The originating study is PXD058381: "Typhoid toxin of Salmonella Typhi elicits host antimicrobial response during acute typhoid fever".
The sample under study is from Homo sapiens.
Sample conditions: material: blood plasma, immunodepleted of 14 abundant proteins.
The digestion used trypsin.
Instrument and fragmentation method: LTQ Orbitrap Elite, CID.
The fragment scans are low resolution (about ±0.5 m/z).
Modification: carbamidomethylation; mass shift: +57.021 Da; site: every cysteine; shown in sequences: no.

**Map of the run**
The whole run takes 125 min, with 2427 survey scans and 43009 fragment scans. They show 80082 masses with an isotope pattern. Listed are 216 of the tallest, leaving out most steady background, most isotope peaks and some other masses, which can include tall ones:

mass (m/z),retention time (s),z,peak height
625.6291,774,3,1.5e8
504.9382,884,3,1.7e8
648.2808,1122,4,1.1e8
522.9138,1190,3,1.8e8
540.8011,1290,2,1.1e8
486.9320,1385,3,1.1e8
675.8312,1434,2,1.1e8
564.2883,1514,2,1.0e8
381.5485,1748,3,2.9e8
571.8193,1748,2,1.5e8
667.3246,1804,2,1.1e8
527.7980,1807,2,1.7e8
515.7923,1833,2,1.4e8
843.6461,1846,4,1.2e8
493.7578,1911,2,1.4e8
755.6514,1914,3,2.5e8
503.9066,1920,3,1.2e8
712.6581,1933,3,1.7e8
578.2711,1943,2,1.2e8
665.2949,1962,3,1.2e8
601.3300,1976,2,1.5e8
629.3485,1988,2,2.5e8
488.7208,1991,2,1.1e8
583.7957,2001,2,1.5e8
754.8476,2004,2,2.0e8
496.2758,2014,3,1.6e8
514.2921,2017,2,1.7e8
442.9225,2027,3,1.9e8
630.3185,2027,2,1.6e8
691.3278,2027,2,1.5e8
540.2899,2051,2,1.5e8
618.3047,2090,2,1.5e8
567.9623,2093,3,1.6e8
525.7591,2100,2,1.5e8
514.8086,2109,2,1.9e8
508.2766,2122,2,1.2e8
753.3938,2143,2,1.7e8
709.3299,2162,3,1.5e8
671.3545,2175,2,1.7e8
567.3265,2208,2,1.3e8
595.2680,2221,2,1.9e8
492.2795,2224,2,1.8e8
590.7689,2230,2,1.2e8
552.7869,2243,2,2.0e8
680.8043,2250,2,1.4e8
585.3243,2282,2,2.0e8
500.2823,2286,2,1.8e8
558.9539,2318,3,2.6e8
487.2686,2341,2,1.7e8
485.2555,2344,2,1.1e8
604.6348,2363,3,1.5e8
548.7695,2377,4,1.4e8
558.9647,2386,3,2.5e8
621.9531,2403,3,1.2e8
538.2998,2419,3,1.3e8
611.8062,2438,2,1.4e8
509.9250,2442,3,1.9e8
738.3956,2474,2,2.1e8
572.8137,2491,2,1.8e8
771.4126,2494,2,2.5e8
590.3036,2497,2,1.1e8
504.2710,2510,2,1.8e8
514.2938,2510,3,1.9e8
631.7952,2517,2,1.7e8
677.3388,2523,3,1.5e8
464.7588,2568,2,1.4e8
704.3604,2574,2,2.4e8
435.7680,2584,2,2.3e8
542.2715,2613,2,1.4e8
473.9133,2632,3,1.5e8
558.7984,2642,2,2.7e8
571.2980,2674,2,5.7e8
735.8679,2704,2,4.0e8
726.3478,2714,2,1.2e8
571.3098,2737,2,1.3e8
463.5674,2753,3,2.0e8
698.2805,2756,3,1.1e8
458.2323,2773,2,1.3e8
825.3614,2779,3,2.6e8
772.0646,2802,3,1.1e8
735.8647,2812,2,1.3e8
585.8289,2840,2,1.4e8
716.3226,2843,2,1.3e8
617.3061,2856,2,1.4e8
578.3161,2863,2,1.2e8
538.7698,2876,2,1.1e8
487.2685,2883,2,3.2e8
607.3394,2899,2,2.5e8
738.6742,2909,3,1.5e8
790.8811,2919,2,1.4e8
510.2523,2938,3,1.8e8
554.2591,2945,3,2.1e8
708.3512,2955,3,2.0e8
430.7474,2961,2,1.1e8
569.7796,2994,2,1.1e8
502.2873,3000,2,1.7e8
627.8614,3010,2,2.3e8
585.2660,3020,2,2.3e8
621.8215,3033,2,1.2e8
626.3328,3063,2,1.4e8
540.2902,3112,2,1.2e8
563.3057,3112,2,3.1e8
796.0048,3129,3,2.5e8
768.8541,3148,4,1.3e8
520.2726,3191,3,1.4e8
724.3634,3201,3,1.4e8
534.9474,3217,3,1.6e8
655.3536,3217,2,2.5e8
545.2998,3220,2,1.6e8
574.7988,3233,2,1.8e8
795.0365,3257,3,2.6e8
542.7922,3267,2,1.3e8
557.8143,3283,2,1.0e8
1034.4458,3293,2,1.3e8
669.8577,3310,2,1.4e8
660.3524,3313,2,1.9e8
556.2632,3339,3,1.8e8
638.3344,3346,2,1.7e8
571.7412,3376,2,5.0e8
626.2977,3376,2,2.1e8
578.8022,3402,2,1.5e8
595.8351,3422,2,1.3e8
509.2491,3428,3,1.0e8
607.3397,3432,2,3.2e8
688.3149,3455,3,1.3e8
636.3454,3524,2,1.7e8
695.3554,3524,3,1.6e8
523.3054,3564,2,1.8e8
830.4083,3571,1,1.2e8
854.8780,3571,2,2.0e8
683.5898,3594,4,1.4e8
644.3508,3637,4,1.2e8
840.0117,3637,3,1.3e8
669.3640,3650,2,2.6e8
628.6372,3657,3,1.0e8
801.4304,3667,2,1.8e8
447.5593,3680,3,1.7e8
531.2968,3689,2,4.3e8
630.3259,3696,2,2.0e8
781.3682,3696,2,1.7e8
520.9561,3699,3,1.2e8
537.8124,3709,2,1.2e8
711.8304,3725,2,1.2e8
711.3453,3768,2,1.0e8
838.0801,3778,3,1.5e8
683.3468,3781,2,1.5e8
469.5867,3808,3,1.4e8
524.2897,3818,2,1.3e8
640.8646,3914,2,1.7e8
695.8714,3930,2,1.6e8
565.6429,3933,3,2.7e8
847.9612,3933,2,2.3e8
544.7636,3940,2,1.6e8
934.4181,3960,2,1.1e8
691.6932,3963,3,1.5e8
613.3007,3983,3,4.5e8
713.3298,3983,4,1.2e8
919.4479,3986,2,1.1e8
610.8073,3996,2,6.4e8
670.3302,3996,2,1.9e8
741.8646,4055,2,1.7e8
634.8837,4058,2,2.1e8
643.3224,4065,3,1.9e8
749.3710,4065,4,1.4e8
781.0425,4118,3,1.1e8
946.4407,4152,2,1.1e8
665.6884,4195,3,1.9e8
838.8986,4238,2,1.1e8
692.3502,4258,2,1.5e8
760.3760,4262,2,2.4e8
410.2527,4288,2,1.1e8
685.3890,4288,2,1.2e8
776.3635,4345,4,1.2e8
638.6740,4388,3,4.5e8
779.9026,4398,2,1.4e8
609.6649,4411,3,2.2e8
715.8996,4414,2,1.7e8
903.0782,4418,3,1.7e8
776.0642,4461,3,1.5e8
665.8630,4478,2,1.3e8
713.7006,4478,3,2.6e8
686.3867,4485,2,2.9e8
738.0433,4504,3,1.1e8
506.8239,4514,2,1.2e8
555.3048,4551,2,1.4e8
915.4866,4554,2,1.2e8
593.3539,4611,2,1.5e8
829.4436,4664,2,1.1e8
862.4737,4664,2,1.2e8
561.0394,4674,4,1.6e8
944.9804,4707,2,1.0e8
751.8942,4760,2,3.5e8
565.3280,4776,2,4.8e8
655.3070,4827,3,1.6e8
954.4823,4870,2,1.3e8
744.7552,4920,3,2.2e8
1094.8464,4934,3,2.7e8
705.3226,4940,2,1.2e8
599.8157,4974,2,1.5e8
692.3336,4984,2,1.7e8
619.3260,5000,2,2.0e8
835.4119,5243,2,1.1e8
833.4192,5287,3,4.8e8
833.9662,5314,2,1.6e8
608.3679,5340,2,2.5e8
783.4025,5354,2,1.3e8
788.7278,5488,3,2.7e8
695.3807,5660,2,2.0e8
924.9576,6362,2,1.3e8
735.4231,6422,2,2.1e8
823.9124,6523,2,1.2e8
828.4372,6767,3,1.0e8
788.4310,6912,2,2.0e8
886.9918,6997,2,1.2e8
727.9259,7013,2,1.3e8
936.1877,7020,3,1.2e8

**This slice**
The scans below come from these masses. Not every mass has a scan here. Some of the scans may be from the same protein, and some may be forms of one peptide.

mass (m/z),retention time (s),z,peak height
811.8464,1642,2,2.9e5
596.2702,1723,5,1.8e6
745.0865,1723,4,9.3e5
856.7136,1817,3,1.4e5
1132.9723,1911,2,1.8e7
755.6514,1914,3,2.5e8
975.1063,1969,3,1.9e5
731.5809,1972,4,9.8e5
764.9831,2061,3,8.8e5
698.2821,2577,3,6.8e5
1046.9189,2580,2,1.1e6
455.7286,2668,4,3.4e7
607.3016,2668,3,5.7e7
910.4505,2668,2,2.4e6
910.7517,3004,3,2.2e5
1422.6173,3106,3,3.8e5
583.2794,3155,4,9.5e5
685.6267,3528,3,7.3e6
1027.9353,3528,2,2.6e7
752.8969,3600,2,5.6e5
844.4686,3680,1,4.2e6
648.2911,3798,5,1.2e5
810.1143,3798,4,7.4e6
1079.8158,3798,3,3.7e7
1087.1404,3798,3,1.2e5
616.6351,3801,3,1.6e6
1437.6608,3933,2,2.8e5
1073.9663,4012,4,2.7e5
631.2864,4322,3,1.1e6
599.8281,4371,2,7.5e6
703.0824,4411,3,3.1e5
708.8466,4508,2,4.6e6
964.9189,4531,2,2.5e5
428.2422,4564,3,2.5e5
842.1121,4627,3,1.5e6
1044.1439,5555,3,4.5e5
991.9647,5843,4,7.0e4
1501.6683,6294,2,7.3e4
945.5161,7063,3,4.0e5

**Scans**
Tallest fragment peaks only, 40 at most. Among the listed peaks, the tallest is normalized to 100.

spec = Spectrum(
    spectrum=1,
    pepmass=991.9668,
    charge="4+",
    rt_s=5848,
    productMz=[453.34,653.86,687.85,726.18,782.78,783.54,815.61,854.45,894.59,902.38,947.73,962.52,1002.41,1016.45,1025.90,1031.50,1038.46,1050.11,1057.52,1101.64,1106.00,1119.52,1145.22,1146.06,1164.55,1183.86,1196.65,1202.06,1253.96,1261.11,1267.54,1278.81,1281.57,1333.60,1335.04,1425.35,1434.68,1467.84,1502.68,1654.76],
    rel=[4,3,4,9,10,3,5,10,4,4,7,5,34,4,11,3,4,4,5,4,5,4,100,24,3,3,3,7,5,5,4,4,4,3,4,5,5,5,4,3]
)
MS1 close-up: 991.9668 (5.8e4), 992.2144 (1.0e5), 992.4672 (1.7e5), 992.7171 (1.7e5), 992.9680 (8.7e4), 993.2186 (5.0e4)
Interpreted peaks:
1038.46 y18++
1025.90 y28+++
962.52 b10
726.18 b15++
782.78 b16++
1202.06 b24++
1031.50 a11
Suggested sequence: CSGTEASVVAPPPVVLLPDVETPSEEDCMFGNGKGYR
Posterior probability: 0.60
Other contenders: other (0.40)
Protein: Plasminogen (PLG, P00747), if the peptide is right

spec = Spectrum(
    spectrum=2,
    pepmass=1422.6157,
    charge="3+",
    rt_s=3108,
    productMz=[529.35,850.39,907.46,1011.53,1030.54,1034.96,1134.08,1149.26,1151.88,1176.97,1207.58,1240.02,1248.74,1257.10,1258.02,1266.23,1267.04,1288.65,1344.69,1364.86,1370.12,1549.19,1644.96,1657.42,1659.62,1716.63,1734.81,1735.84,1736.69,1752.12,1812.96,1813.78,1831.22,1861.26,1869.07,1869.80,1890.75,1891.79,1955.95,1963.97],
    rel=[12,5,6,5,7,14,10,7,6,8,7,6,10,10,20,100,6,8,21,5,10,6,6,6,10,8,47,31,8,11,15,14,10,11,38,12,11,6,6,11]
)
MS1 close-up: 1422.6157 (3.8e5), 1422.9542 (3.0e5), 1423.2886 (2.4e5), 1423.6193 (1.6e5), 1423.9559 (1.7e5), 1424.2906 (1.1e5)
Interpreted peaks:
529.35 y4
1734.81 y14
1963.97 y16
1176.97 y29+++
1812.96 y30++
1344.69 y34+++
1011.53 b10
1659.62 b15
1151.88 b20++
1266.23 b22++
1869.07 b32++
1248.74 y31-H2O+++
1257.10 b22-H2O++
1752.12 b30-H2O++ or b30-NH3++
1735.84 y14 isotope
Suggested sequence: FSPATHPSEGLEENYCRNPDNDPQGPWCYTTDPEKR at M+1
Posterior probability: 0.35
Other contenders: FSPATHPSEGLEENYCRN[Deamidated]PDNDPQGPWCYTTDPEKR (0.10); FSPATHPSEGLEEN[Deamidated]YCRNPDNDPQGPWCYTTDPEKR (0.10); other (0.45)
Protein: Plasminogen (PLG, P00747), if the peptide is right

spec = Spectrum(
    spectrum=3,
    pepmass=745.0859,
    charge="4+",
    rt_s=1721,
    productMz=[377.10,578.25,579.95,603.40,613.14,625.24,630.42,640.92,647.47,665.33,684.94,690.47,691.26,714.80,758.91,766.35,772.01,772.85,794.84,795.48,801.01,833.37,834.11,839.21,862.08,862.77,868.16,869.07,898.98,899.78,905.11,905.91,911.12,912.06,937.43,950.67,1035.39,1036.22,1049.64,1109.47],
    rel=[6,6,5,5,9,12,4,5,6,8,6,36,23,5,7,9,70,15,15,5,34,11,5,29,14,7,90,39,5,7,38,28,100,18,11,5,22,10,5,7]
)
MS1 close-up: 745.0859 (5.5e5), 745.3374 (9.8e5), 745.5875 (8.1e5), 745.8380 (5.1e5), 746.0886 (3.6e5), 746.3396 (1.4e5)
Interpreted peaks:
640.92 y10++
937.43 y16++
625.24 y16+++
1035.39 y18++
772.01 y20+++
801.01 y21+++
911.12 y24+++
377.10 b3
578.25 b5
665.33 b6
868.16 y15++ or y23+++
Suggested sequence: SCESNSPFPVHPGTAECCTKEGLERK
Posterior probability: 0.90
Protein: Vitamin D-binding protein (GC, P02774)

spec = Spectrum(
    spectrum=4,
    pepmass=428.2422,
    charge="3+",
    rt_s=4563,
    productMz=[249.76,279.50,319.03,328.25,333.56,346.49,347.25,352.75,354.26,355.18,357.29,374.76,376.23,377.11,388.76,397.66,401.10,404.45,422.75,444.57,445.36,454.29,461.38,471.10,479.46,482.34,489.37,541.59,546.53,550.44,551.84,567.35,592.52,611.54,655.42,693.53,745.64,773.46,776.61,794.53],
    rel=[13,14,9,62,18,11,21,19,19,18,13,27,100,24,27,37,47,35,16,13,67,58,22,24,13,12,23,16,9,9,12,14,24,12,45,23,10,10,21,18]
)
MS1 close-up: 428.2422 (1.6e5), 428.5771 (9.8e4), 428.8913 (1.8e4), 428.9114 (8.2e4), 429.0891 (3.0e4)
Interpreted peaks:
376.23 y3
489.37 y4
346.49 y6++
479.46 b4
592.52 b5
693.53 b6
347.25 b6++
794.53 b7
397.66 b7++
454.29 b8++
388.76 b7-H2O++
445.36 b8-H2O++
377.11 y3 isotope
Suggested sequence: [Formyl]-HLSLLTTLSNR
Posterior probability: 0.50
Other contenders: HLS[Formyl]LLTTLSNR (0.20); other (0.30)
Protein: Vitamin D-binding protein (GC, P02774), if the peptide is right

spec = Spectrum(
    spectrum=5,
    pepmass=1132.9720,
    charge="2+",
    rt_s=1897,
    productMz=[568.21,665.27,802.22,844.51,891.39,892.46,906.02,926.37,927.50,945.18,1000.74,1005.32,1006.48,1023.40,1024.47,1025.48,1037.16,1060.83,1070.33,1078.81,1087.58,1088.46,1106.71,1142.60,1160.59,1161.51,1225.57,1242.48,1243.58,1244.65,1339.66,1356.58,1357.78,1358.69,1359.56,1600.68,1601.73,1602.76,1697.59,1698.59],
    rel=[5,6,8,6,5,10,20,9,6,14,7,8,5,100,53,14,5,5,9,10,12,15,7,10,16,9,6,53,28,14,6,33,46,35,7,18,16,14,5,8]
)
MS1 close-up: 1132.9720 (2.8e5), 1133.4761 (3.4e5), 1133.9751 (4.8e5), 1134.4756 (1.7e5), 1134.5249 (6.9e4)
Interpreted peaks:
568.21 y4
926.37 y8
1023.40 y9
1160.59 y10
1356.58 y12
1600.68 y14
844.51 y15++
945.18 y17++
665.27 b6
1242.48 b11
1697.59 b16
1005.32 y9-H2O
891.39 b8-H2O
1088.46 b10-NH3
1225.57 b11-NH3
892.46 y16-H2O++ or b8-NH3
927.50 y8 isotope
1024.47 y9 isotope
1161.51 y10 isotope
1243.58 b11 isotope
1601.73 y14 isotope
Suggested sequence: SCESNSPFPVHPGTAECCTK
Posterior probability: 0.90
Protein: Vitamin D-binding protein (GC, P02774)

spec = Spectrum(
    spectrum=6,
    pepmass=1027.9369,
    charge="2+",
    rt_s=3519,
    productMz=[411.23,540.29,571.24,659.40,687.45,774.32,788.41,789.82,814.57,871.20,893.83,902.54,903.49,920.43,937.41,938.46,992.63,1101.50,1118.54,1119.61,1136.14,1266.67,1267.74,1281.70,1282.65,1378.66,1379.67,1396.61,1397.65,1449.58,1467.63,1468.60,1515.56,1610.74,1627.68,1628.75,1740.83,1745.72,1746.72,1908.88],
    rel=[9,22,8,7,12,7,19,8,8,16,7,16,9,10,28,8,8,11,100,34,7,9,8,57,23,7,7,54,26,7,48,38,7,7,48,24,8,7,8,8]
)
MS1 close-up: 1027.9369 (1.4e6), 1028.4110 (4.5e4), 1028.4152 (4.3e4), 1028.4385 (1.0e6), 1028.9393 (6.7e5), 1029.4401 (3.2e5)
Interpreted peaks:
540.29 y4
687.45 y5
788.41 y6
902.54 y7
1118.54 y9
1281.70 y10
1396.61 y11
1467.63 y12
1627.68 y13
814.57 y13++
1740.83 y14
871.20 y14++
659.40 b6
774.32 b7
937.41 b8
1515.56 b13
1745.72 b15
1908.88 b16
1101.50 y9-NH3
1378.66 y11-H2O
1379.67 y11-NH3
1449.58 y12-H2O
1610.74 y13-NH3
411.23 b4-NH3
571.24 b5-NH3
920.43 b8-NH3
903.49 y7 isotope
938.46 b8 isotope
1119.61 y9 isotope
1282.65 y10 isotope
1397.65 y11 isotope
1468.60 y12 isotope
1628.75 y13 isotope
1746.72 b15 isotope
Suggested sequence: GQELCADYSENTFTEYK
Posterior probability: 0.99
Protein: Vitamin D-binding protein (GC, P02774)

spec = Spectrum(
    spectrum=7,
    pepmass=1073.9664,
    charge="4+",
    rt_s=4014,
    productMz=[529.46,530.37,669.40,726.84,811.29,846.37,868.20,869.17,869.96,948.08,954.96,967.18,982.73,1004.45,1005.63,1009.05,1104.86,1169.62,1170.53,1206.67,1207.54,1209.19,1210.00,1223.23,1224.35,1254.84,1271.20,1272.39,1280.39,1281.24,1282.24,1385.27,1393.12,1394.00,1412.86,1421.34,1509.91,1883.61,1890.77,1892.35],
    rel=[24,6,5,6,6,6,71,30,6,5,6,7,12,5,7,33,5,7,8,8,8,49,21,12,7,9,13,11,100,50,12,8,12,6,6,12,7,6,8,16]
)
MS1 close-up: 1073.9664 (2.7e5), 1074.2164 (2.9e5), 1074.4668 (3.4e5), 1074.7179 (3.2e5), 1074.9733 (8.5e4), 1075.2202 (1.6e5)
Interpreted peaks:
529.46 y4
846.37 y7
1169.62 y9
1509.91 y12
868.20 y14++
1385.27 y22++
1104.86 y27+++
1209.19 y30+++
1254.84 y31+++
669.40 b6
1280.39 b22++
1421.34 b25++
948.08 b25+++
1271.20 b22-H2O++
982.73 y16++ or b9
530.37 y4 isotope
Suggested sequence: [Formyl]-FSPATHPSEGLEENYCRNPDNDPQGPWCYTTDPEKR
Posterior probability: 0.25
Other contenders: other (0.75)
Protein: Plasminogen (PLG, P00747), if the peptide is right

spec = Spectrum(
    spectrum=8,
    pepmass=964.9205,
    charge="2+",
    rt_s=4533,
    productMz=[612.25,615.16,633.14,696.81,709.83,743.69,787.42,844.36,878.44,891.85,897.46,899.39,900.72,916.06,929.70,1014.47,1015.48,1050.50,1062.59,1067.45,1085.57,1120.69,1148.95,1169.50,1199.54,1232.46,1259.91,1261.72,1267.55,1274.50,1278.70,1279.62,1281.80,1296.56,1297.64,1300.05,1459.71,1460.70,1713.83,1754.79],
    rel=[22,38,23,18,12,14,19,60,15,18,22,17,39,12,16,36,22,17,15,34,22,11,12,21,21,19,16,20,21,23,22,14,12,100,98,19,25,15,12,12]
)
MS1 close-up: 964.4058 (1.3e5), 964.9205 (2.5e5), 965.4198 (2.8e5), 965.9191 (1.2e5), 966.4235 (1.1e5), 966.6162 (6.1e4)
Interpreted peaks:
612.25 y4
1014.47 y8
1199.54 y10
1296.56 y11
1459.71 y12
787.42 y13++
900.72 y15++
633.14 b5
1754.79 b15
615.16 b5-H2O
897.46 b8-H2O
1067.45 b10-H2O
1169.50 b11-NH3
844.36 y6 or b7
1085.57 y9 or b10
1015.48 y8 isotope
1297.64 y11 isotope
1460.70 y12 isotope
Suggested sequence: [Formyl]-TPENYPNAGLTMNYCR
Posterior probability: 0.85
Other contenders: other (0.15)
Protein: Plasminogen (PLG, P00747)

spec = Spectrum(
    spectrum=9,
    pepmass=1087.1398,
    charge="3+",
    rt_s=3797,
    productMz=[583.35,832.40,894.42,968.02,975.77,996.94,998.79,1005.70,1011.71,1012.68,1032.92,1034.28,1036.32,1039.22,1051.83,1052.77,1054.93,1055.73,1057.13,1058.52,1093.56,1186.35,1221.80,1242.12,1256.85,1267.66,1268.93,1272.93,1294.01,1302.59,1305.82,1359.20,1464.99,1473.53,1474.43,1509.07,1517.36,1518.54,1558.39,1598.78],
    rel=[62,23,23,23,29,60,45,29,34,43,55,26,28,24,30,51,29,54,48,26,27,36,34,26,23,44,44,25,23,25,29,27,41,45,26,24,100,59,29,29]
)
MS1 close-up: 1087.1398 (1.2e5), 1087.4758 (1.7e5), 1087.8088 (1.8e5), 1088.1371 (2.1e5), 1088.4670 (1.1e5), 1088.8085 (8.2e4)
Interpreted peaks:
583.35 y4
1093.56 y10
996.94 y19++
1032.92 y20++
1186.35 y23++
1221.80 y24++
1473.53 y28++
1011.71 y29+++
1267.66 b12
Suggested sequence: VQSTELCAGHLAGGTDSCQGDSGGPLVCFEK plus a sodium ion in place of a proton (+21.982 Da), site not determined
Posterior probability: 0.40
Other contenders: other (0.60)
Protein: Plasminogen (PLG, P00747), if the peptide is right

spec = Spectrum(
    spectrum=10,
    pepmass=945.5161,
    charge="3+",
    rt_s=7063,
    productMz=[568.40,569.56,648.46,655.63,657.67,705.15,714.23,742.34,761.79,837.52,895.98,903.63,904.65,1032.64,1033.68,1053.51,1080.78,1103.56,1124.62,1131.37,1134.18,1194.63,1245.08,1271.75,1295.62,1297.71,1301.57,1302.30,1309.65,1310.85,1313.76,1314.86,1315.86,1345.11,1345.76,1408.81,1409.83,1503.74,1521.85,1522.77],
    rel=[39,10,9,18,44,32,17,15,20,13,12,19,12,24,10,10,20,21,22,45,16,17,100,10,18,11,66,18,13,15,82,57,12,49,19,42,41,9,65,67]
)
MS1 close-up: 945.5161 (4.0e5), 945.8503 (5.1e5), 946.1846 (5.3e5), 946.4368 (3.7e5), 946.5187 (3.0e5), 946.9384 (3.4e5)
Interpreted peaks:
903.63 y8
1032.64 y9
1103.56 y10
1313.76 y12
657.67 y12++
714.23 y13++
1134.18 y21++
568.40 b5
837.52 b8
1194.63 b11
1309.65 b12
655.63 b12++
1408.81 b13
705.15 b13++
1521.85 b14
761.79 b14++
1080.78 b20++
1131.37 b21++
1245.08 b23++
1301.57 b24++
1345.11 b25++
648.46 b6-NH3 or y12-H2O++
569.56 b5 isotope
904.65 y8 isotope
1033.68 y9 isotope
1314.86 y12 isotope
1409.83 b13 isotope
1522.77 b14 isotope
Suggested sequence: [Formyl]-LAQKVPTADLEDVLPLAEDITNILSK
Posterior probability: 0.70
Other contenders: LAQK[Formyl]VPTADLEDVLPLAEDITNILSK (0.10); other (0.20)
Protein: Vitamin D-binding protein (GC, P02774), if the peptide is right

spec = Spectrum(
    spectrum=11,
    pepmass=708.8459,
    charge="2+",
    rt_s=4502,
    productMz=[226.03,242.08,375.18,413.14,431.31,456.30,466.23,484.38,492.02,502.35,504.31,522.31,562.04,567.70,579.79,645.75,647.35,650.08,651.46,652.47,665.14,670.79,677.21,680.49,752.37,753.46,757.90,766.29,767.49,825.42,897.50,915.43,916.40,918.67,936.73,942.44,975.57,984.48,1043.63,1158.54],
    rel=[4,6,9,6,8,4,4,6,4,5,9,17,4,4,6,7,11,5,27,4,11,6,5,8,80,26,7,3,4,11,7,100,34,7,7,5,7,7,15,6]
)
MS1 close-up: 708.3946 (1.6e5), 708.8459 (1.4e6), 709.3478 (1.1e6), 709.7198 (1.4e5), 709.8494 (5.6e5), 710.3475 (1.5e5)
Interpreted peaks:
375.18 y3
504.31 y4
651.46 y5
752.37 y6
915.43 y7
1043.63 y8
522.31 y8++
1158.54 y9
579.79 y9++
502.35 b4
665.14 b5
766.29 b6
897.50 y7-H2O
242.08 b2-NH3
647.35 b5-H2O
652.47 y5 isotope
753.46 y6 isotope
916.40 y7 isotope
Suggested sequence: [Formyl]-VMDKYTFELSR
Posterior probability: 0.90
Protein: Vitamin D-binding protein (GC, P02774)

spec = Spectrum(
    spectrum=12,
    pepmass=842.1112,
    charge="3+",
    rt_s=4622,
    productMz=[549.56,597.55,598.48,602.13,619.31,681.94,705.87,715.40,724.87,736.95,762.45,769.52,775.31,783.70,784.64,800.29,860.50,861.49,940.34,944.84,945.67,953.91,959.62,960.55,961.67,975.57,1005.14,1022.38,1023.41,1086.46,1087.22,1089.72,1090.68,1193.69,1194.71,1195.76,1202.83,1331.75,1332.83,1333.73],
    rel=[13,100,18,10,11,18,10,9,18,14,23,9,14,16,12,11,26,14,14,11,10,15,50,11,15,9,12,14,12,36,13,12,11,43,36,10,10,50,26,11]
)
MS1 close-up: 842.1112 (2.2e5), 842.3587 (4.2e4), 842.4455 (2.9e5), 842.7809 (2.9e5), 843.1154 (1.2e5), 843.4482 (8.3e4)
Interpreted peaks:
860.50 y7
959.62 y8
1193.69 y10
597.55 y10++
953.91 y16++
1022.38 y17++
681.94 y17+++
1086.46 y19++
762.45 y20+++
619.31 b6
975.57 b9
1089.72 b10
1202.83 b11
602.13 b11++
1331.75 b12
783.70 b14++
961.67 b17++
861.49 y7 isotope
960.55 y8 isotope
1194.71 y10 isotope
1332.83 b12 isotope
Suggested sequence: [Formyl]-VILGAHQEVNLEPHVQEIEVSR
Posterior probability: 0.35
Other contenders: other (0.65)
Protein: Plasminogen (PLG, P00747), if the peptide is right

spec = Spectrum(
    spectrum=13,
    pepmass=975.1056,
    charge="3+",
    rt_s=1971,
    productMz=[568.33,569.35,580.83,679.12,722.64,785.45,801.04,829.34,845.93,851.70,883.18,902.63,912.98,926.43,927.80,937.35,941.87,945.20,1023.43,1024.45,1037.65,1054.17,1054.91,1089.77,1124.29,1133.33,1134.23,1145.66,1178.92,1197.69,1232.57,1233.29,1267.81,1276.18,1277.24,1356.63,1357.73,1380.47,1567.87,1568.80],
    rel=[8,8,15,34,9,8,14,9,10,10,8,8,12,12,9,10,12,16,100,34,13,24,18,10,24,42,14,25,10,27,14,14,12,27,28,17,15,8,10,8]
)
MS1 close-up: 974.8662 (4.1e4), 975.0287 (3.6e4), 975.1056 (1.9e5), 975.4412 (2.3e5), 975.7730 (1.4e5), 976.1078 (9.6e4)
Relative to scan 5, this peptide measures about 658.37 Da heavier. Recurring here: scan 5's y4, y8, y9, y12 and y17++.
Interpreted peaks:
568.33 y4
926.43 y8
1023.43 y9
580.83 y10++
1356.63 y12
679.12 y12++
801.04 y14++
945.20 y17++
1089.77 y19++
1133.33 y20++
1232.57 y22++
1276.18 y23++
1567.87 b15
1178.92 b23++
941.87 b18-H2O++ or y26+++
1024.45 y9 isotope
1357.73 y12 isotope
1568.80 b15 isotope
Suggested sequence: TSALSAKSCESNSPFPVHPGTAECCTK
Posterior probability: 0.90
Protein: Vitamin D-binding protein (GC, P02774)

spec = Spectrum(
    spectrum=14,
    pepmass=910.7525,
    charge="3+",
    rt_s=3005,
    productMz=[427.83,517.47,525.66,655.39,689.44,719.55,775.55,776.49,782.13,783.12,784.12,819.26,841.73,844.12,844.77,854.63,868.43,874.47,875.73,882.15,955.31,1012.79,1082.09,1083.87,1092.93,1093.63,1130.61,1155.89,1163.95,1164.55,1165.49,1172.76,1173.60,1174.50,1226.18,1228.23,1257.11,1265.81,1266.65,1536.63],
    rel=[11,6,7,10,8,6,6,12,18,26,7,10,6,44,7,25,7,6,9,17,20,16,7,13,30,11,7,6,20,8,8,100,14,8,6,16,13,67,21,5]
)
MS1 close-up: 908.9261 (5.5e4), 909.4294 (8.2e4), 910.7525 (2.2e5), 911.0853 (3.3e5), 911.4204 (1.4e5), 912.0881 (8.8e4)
Interpreted peaks:
655.39 y6
854.63 y8
427.83 y8++
689.44 y12++
955.31 y17++
1012.79 y18++
1092.93 y19++
1172.76 y20++
782.13 y20+++
1265.81 y22++
844.12 y22+++
882.15 y23+++
525.66 b9++
1083.87 y19-H2O++ or y19-NH3++
1228.23 y21-H2O++ or b22++
Suggested sequence: SLGECCDVEDSTTCFN[Deamidated]AKGPLLKK
Posterior probability: 0.85
Other contenders: other (0.15)
Protein: Vitamin D-binding protein (GC, P02774)

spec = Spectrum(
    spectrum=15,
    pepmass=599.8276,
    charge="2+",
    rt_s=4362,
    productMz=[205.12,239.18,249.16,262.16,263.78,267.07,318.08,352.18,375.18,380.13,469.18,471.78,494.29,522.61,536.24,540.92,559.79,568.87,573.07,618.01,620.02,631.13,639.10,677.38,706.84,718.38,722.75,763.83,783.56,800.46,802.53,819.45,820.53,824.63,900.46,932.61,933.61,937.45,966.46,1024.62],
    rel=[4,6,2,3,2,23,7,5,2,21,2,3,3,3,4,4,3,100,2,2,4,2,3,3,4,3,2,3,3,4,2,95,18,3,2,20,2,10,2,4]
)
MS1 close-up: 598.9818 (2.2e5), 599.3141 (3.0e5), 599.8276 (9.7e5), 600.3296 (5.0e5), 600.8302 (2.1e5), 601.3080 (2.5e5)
Interpreted peaks: none
Suggested sequence: none found

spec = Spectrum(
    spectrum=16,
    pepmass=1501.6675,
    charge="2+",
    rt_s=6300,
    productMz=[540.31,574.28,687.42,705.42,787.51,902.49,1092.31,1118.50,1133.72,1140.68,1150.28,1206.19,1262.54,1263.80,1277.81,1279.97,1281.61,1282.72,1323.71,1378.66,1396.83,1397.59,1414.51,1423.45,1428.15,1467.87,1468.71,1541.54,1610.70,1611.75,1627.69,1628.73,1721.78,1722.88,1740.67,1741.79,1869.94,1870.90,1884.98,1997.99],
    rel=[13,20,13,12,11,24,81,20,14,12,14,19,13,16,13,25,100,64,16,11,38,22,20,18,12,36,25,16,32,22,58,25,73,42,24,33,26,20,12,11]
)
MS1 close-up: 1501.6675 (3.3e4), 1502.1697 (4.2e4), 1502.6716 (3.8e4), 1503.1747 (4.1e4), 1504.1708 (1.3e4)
Against scan 6, the neutral mass is about 947.46 Da heavier. The peaks in common include scan 6's y4, y7, y9, y10, y11, y12, y13 and y14. Moved by the same mass: that scan's b7 to 1721.78 (b15 here), b8 to 1884.98 (b16 here).
Interpreted peaks:
540.31 y4
902.49 y7
1118.50 y9
1281.61 y10
1396.83 y11
1467.87 y12
1627.69 y13
1740.67 y14
1869.94 y15
1997.99 y16
1092.31 y18++
1206.19 y20++
1423.45 y24++
705.42 b6
1133.72 b10
1262.54 b11
1721.78 b15
1884.98 b16
1378.66 y11-H2O
1610.70 y13-NH3
1140.68 y19-H2O++
574.28 b5-H2O
687.42 y5 or b6-H2O
1282.72 y10 isotope
1468.71 y12 isotope
1611.75 y13-NH3 isotope
1628.73 y13 isotope
1722.88 b15 isotope
1741.79 y14 isotope
1870.90 y15 isotope
Suggested sequence: [Formyl]-ELSSFIDKGQELCADYSENTFTEYK
Posterior probability: 0.70
Other contenders: ELS[Formyl]SFIDKGQELCADYSENTFTEYK (0.05); ELSS[Formyl]FIDKGQELCADYSENTFTEYK (0.05); other (0.20)
Protein: Vitamin D-binding protein (GC, P02774)

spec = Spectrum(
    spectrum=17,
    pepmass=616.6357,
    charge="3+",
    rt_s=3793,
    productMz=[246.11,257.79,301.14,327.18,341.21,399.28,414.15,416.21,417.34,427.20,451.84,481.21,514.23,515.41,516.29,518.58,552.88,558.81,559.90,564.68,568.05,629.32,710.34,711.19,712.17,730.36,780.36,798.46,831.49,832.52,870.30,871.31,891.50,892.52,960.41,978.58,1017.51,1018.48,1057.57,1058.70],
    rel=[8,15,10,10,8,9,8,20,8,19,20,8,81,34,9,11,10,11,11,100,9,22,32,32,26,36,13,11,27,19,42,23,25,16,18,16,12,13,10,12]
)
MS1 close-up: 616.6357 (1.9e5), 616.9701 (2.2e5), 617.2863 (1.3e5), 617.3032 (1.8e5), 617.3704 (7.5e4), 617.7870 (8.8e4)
Interpreted peaks:
514.23 y4
257.79 y4++
629.32 y5
730.36 y6
831.49 y7
416.21 y7++
978.58 y8
327.18 y8+++
711.19 y11++
564.68 y13+++
427.20 b3
710.34 b5
870.30 b6
1017.51 b7
559.90 b8++
399.28 a3 or y3-H2O
515.41 y4 isotope
832.52 y7 isotope
871.31 b6 isotope
Suggested sequence: [Formyl]-ELRPWCFTTDPNKR
Posterior probability: 0.85
Other contenders: other (0.15)
Protein: Plasminogen (PLG, P00747)

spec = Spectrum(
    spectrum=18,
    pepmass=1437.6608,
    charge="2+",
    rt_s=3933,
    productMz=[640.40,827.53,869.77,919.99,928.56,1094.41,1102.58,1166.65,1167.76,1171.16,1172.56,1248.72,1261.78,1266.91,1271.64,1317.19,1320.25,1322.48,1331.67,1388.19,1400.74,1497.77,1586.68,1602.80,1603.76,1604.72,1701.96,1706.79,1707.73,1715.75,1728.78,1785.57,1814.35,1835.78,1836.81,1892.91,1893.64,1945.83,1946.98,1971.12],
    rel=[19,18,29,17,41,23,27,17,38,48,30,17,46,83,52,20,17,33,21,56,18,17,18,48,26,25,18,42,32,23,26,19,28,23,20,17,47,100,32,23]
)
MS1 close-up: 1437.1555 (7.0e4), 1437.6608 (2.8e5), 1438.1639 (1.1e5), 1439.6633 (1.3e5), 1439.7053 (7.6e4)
Interpreted peaks:
928.56 y8
1172.56 y10
1271.64 y11
1706.79 y14
1835.78 y15
1892.91 y16
1266.91 y22++
1167.76 b11
1602.80 b14
1701.96 b15
1945.83 b17
1603.76 b14 isotope
1707.73 y14 isotope
1836.81 y15 isotope
1946.98 b17 isotope
Suggested sequence: VLEPTLKSLGECCDVEDSTTCFNAK at M+1
Posterior probability: 0.90
Protein: Vitamin D-binding protein (GC, P02774)

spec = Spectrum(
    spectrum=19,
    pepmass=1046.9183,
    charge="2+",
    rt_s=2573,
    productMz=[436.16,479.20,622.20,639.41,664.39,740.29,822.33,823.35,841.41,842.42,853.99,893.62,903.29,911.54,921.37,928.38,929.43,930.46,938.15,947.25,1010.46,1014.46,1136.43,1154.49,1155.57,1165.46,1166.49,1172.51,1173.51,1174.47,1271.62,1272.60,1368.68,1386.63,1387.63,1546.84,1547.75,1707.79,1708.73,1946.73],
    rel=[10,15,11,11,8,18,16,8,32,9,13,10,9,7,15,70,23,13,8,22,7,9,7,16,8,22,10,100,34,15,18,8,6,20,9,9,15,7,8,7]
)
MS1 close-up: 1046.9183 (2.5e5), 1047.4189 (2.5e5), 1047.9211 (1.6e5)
Interpreted peaks:
479.20 y4
639.41 y5
740.29 y6
841.41 y7
928.38 y8
1172.51 y10
1271.62 y11
1386.63 y12
1546.84 y13
853.99 y14++
947.25 y16++
822.33 b7
921.37 b8
1165.46 b10
1946.73 b17
622.20 y5-NH3
911.54 y8-NH3
1154.49 y10-H2O
1368.68 y12-H2O
938.15 y16-H2O++
903.29 b8-H2O
823.35 b7 isotope
842.42 y7 isotope
929.43 y8 isotope
1155.57 y10-H2O isotope
1166.49 b10 isotope
1173.51 y10 isotope
1272.60 y11 isotope
1387.63 y12 isotope
Suggested sequence: SLGECCDVEDSTTCFNAK
Posterior probability: 0.99
Protein: Vitamin D-binding protein (GC, P02774)

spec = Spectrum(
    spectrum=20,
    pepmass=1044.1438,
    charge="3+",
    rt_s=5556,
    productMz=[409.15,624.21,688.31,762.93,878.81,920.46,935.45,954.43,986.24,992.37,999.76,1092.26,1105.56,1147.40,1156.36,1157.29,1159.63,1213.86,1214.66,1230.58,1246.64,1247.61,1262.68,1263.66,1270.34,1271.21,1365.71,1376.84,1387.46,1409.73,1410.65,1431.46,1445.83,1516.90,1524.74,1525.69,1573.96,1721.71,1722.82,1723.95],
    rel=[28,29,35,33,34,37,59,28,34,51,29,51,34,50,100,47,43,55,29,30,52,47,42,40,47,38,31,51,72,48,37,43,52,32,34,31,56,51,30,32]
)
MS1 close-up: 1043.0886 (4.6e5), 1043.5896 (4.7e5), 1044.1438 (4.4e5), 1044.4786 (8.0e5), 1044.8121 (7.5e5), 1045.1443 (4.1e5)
Interpreted peaks:
1159.63 y9
1246.64 y10
1409.73 y11
1524.74 y12
762.93 y12++
878.81 y14++
999.76 y16++
1092.26 y18++
1156.36 y19++
1213.86 y20++
1270.34 y21++
1387.46 y23++
954.43 y24+++
1262.68 b11
688.31 b12++
1721.71 b15
1247.61 y10 isotope
1263.66 b11 isotope
1410.65 y11 isotope
1525.69 y12 isotope
1722.82 b15 isotope
Suggested sequence: [Formyl]-ELSSFIDKGQELCADYSENTFTEYKK
Posterior probability: 0.25
Other contenders: ELS[Formyl]SFIDKGQELCADYSENTFTEYKK (0.10); other (0.65)
Protein: Vitamin D-binding protein (GC, P02774), if the peptide is right

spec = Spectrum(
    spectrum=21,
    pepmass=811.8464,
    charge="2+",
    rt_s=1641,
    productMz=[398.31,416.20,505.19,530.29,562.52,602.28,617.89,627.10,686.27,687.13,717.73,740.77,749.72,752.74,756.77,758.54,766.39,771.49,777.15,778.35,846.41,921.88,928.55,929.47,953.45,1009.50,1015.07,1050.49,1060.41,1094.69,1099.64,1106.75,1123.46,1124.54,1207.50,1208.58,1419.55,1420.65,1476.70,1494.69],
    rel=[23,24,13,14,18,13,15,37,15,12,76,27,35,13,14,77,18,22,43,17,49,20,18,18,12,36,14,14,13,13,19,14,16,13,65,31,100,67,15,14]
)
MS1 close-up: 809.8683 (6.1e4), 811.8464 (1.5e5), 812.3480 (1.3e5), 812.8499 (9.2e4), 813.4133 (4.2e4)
Interpreted peaks:
416.20 y4
530.29 y5
686.27 y6
846.41 y7
1009.50 y8
505.19 y8++
1123.46 y9
562.52 y9++
627.10 y10++
740.77 y12++
777.15 b6
1207.50 b9
1419.55 b11
1476.70 b12
617.89 y10-H2O++
778.35 b6 isotope
1124.54 y9 isotope
1208.58 b9 isotope
1420.65 b11 isotope
Suggested sequence: [Formyl]-NLDENYCRNPDGK
Posterior probability: 0.90
Protein: Plasminogen (PLG, P00747)

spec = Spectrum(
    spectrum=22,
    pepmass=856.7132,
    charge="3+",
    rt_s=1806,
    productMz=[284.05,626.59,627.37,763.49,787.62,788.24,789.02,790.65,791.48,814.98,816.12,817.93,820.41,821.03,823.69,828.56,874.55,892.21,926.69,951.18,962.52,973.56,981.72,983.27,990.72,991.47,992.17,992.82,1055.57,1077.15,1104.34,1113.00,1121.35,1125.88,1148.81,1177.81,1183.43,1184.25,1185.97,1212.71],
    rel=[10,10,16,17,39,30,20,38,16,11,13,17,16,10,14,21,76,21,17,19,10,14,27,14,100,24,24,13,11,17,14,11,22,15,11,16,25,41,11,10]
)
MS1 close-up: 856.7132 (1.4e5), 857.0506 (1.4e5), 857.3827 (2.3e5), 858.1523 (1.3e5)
Interpreted peaks:
626.59 y10++
990.72 y16++
1121.35 y18++
1185.97 y19++
790.65 y19+++
1077.15 b17++
1125.88 b18++
1183.43 b19++ or b10-H2O
Suggested sequence: TPENFPCKNLDENYCRNPDGK
Posterior probability: 0.90
Protein: Plasminogen (PLG, P00747)

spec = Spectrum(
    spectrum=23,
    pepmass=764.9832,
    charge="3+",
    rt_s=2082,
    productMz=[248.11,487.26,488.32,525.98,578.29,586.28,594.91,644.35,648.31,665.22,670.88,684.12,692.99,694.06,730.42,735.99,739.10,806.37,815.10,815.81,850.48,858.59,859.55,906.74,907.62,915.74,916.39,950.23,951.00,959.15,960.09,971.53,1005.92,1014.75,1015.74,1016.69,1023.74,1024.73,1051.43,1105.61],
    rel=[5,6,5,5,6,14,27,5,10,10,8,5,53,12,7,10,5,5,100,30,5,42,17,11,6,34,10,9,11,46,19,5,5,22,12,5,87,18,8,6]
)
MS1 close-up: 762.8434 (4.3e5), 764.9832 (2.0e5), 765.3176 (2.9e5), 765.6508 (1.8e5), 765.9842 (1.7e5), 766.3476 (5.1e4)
Interpreted peaks:
1051.43 y9
594.91 y10++
644.35 y11++
692.99 y12++
815.10 y14++
858.59 y15++
915.74 y16++
959.15 y17++
1023.74 y18++
735.99 y19+++
248.11 b2
665.22 b6
1105.61 b10
648.31 b6-NH3
906.74 y16-H2O++ or y16-NH3++
950.23 y17-H2O++ or y17-NH3++
1014.75 y18-H2O++ or y18-NH3++
Suggested sequence: SCESNSPFPVHPGTAECCT[Formyl]K
Posterior probability: 0.25
Other contenders: SCESNSPFPVHPGT[Formyl]AECCTK (0.10); other (0.65)
Protein: Vitamin D-binding protein (GC, P02774), if the peptide is right

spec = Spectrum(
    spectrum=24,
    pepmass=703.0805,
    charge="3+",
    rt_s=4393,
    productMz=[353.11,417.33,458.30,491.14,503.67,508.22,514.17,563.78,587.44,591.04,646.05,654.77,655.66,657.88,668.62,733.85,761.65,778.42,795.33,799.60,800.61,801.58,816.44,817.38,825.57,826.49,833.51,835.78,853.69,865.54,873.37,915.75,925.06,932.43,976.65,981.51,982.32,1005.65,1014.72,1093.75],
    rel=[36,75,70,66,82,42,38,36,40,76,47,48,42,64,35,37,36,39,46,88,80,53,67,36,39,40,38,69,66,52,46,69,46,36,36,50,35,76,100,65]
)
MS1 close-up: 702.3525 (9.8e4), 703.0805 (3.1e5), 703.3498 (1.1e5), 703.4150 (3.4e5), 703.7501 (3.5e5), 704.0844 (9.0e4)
Interpreted peaks:
458.30 y4
587.44 y5
799.60 y7
1014.72 y9
833.51 b7
417.33 b7++
1093.75 b9
591.04 b10++
825.57 b14++
654.77 b17+++ or b11++
Suggested sequence: RTHLPEVFLSKVLEPTLK
Posterior probability: 0.99
Protein: Vitamin D-binding protein (GC, P02774)

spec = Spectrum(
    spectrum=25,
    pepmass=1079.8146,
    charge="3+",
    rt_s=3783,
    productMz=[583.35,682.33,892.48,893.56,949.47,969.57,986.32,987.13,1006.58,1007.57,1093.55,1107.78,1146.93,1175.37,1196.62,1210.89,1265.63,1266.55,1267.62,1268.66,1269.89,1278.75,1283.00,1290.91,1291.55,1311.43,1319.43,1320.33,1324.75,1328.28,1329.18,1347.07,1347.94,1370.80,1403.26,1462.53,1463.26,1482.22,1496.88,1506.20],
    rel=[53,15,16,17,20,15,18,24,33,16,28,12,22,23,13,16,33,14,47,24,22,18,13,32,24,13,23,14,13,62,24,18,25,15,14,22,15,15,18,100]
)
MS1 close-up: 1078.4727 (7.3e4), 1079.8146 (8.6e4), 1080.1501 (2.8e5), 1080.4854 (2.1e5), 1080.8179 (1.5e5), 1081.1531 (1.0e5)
Interpreted peaks:
583.35 y4
682.33 y5
892.48 y7
949.47 y8
1006.58 y9
1093.55 y10
1265.63 y12
1146.93 y22++
1175.37 y23++
1210.89 y24++
1290.91 y25++
1347.07 y26++
1462.53 y28++
1196.62 b11
1267.62 b12
1324.75 b13
987.13 b19++
1278.75 b26++
1328.28 b27++
1496.88 y29-H2O++
1007.57 y9 isotope
1266.55 y12 isotope
1268.66 b12 isotope
Suggested sequence: VQSTELCAGHLAGGTDSCQGDSGGPLVCFEK
Posterior probability: 0.99
Protein: Plasminogen (PLG, P00747)

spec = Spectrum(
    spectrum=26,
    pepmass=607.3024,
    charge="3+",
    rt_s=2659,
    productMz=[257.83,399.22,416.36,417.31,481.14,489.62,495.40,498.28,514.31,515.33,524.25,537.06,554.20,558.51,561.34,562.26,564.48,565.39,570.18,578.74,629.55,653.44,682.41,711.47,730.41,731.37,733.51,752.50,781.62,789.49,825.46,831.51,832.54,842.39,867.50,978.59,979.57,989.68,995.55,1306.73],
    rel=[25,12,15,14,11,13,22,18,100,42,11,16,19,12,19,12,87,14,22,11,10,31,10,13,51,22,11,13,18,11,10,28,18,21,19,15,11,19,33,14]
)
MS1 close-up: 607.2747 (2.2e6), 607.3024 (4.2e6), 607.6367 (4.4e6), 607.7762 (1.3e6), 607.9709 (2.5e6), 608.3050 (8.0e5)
Relative to scan 17, this peptide measures about 28.00 Da lighter. Recurring here: that scan's y4, y4++, y6, y7, y7++, y8, y11++ and y13+++. Moved by the same mass: scan 17's b3 to 399.22, b5 to 682.41, b6 to 842.39.
Interpreted peaks:
417.31 y3
514.31 y4
257.83 y4++
730.41 y6
831.51 y7
416.36 y7++
978.59 y8
489.62 y8++
570.18 y9++
711.47 y11++
789.49 y12++
564.48 y13+++
399.22 b3
682.41 b5
842.39 b6
495.40 b7++
1306.73 b10
825.46 b6-NH3
537.06 b8-H2O++
515.33 y4 isotope
731.37 y6 isotope
832.54 y7 isotope
979.57 y8 isotope
Suggested sequence: ELRPWCFTTDPNKR
Posterior probability: 0.99
Protein: Plasminogen (PLG, P00747)

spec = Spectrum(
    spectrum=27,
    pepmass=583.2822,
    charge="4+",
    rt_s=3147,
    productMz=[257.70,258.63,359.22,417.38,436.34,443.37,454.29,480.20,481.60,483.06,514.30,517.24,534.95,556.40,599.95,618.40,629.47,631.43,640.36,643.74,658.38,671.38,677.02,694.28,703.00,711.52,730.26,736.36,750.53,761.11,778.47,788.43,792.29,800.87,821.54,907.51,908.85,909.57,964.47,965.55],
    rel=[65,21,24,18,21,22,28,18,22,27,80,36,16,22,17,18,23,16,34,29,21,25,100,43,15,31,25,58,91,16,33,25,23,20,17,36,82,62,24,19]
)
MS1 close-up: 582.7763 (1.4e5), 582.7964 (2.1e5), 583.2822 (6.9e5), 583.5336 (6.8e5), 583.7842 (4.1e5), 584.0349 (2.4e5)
Interpreted peaks:
417.38 y3
514.30 y4
257.70 y4++
629.47 y5
711.52 y11++
640.36 b5
909.57 b7
750.53 b11++
800.87 b12++
908.85 b14++
736.36 b6-NH3
677.02 b10++ or b16+++
730.26 y17+++ or y6
Suggested sequence: [Formyl]-NPDRELRPWCFTTDPNKR
Posterior probability: 0.35
Other contenders: other (0.65)
Protein: Plasminogen (PLG, P00747), if the peptide is right

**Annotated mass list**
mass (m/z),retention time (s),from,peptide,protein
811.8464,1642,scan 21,[Formyl]-NLDENYCRNPDGK,PLG
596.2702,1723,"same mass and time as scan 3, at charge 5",SCESNSPFPVHPGTAECCTKEGLERK,GC
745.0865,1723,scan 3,SCESNSPFPVHPGTAECCTKEGLERK,GC
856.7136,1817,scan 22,TPENFPCKNLDENYCRNPDGK,PLG
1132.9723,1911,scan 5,SCESNSPFPVHPGTAECCTK,GC
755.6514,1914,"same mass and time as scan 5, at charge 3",SCESNSPFPVHPGTAECCTK,GC
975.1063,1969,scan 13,TSALSAKSCESNSPFPVHPGTAECCTK,GC
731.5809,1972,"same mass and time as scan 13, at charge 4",TSALSAKSCESNSPFPVHPGTAECCTK,GC
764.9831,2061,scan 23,SCESNSPFPVHPGTAECCT[Formyl]K (only a guess),"GC, if the peptide is right"
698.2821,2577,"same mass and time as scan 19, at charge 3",SLGECCDVEDSTTCFNAK,GC
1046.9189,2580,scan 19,SLGECCDVEDSTTCFNAK,GC
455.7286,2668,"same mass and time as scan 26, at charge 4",ELRPWCFTTDPNKR,PLG
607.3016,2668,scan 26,ELRPWCFTTDPNKR,PLG
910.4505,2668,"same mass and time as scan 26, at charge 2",ELRPWCFTTDPNKR,PLG
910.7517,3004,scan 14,SLGECCDVEDSTTCFN[Deamidated]AKGPLLKK,GC
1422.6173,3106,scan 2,FSPATHPSEGLEENYCRNPDNDPQGPWCYTTDPEKR at M+1 (only a guess),"PLG, if the peptide is right"
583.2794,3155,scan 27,[Formyl]-NPDRELRPWCFTTDPNKR (only a guess),"PLG, if the peptide is right"
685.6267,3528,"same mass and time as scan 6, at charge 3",GQELCADYSENTFTEYK,GC
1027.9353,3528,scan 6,GQELCADYSENTFTEYK,GC
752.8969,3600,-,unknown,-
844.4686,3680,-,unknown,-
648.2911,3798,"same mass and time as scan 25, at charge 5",VQSTELCAGHLAGGTDSCQGDSGGPLVCFEK,PLG
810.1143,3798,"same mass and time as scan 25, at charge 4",VQSTELCAGHLAGGTDSCQGDSGGPLVCFEK,PLG
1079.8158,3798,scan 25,VQSTELCAGHLAGGTDSCQGDSGGPLVCFEK,PLG
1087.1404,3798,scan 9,VQSTELCAGHLAGGTDSCQGDSGGPLVCFEK + a sodium ion in place of a proton (+21.982 Da) (site open) (only a guess),"PLG, if the peptide is right"
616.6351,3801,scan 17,[Formyl]-ELRPWCFTTDPNKR,PLG
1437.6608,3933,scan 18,VLEPTLKSLGECCDVEDSTTCFNAK at M+1,GC
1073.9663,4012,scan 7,[Formyl]-FSPATHPSEGLEENYCRNPDNDPQGPWCYTTDPEKR (only a guess),"PLG, if the peptide is right"
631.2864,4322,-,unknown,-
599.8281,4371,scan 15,unknown,-
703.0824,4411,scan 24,RTHLPEVFLSKVLEPTLK,GC
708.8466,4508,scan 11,[Formyl]-VMDKYTFELSR,GC
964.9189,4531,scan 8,[Formyl]-TPENYPNAGLTMNYCR,PLG
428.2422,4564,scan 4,[Formyl]-HLSLLTTLSNR (uncertain),"GC, if the peptide is right"
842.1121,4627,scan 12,[Formyl]-VILGAHQEVNLEPHVQEIEVSR (only a guess),"PLG, if the peptide is right"
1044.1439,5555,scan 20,[Formyl]-ELSSFIDKGQELCADYSENTFTEYKK (only a guess),"GC, if the peptide is right"
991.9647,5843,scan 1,CSGTEASVVAPPPVVLLPDVETPSEEDCMFGNGKGYR (uncertain),"PLG, if the peptide is right"
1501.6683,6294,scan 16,[Formyl]-ELSSFIDKGQELCADYSENTFTEYK (site uncertain),GC
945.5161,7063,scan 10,[Formyl]-LAQKVPTADLEDVLPLAEDITNILSK (uncertain),"GC, if the peptide is right"

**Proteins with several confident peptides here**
- Scans 3, 5, 6, 11, 13, 14, 16, 18, 19 and 24: 10 peptides of Vitamin D-binding protein (GC, P02774). These scans cover residues 88-120 and 342-419 of its 474 residues. Scans 4, 10, 20 and 23 may belong here too.
- Scans 8, 17, 21, 22, 25 and 26: 5 peptides of Plasminogen (PLG, P00747). These scans cover residues 240-253, 310-330, 412-427 and 739-769 of its 810 residues. Scans 1, 2, 7, 9, 12 and 27 may belong here too.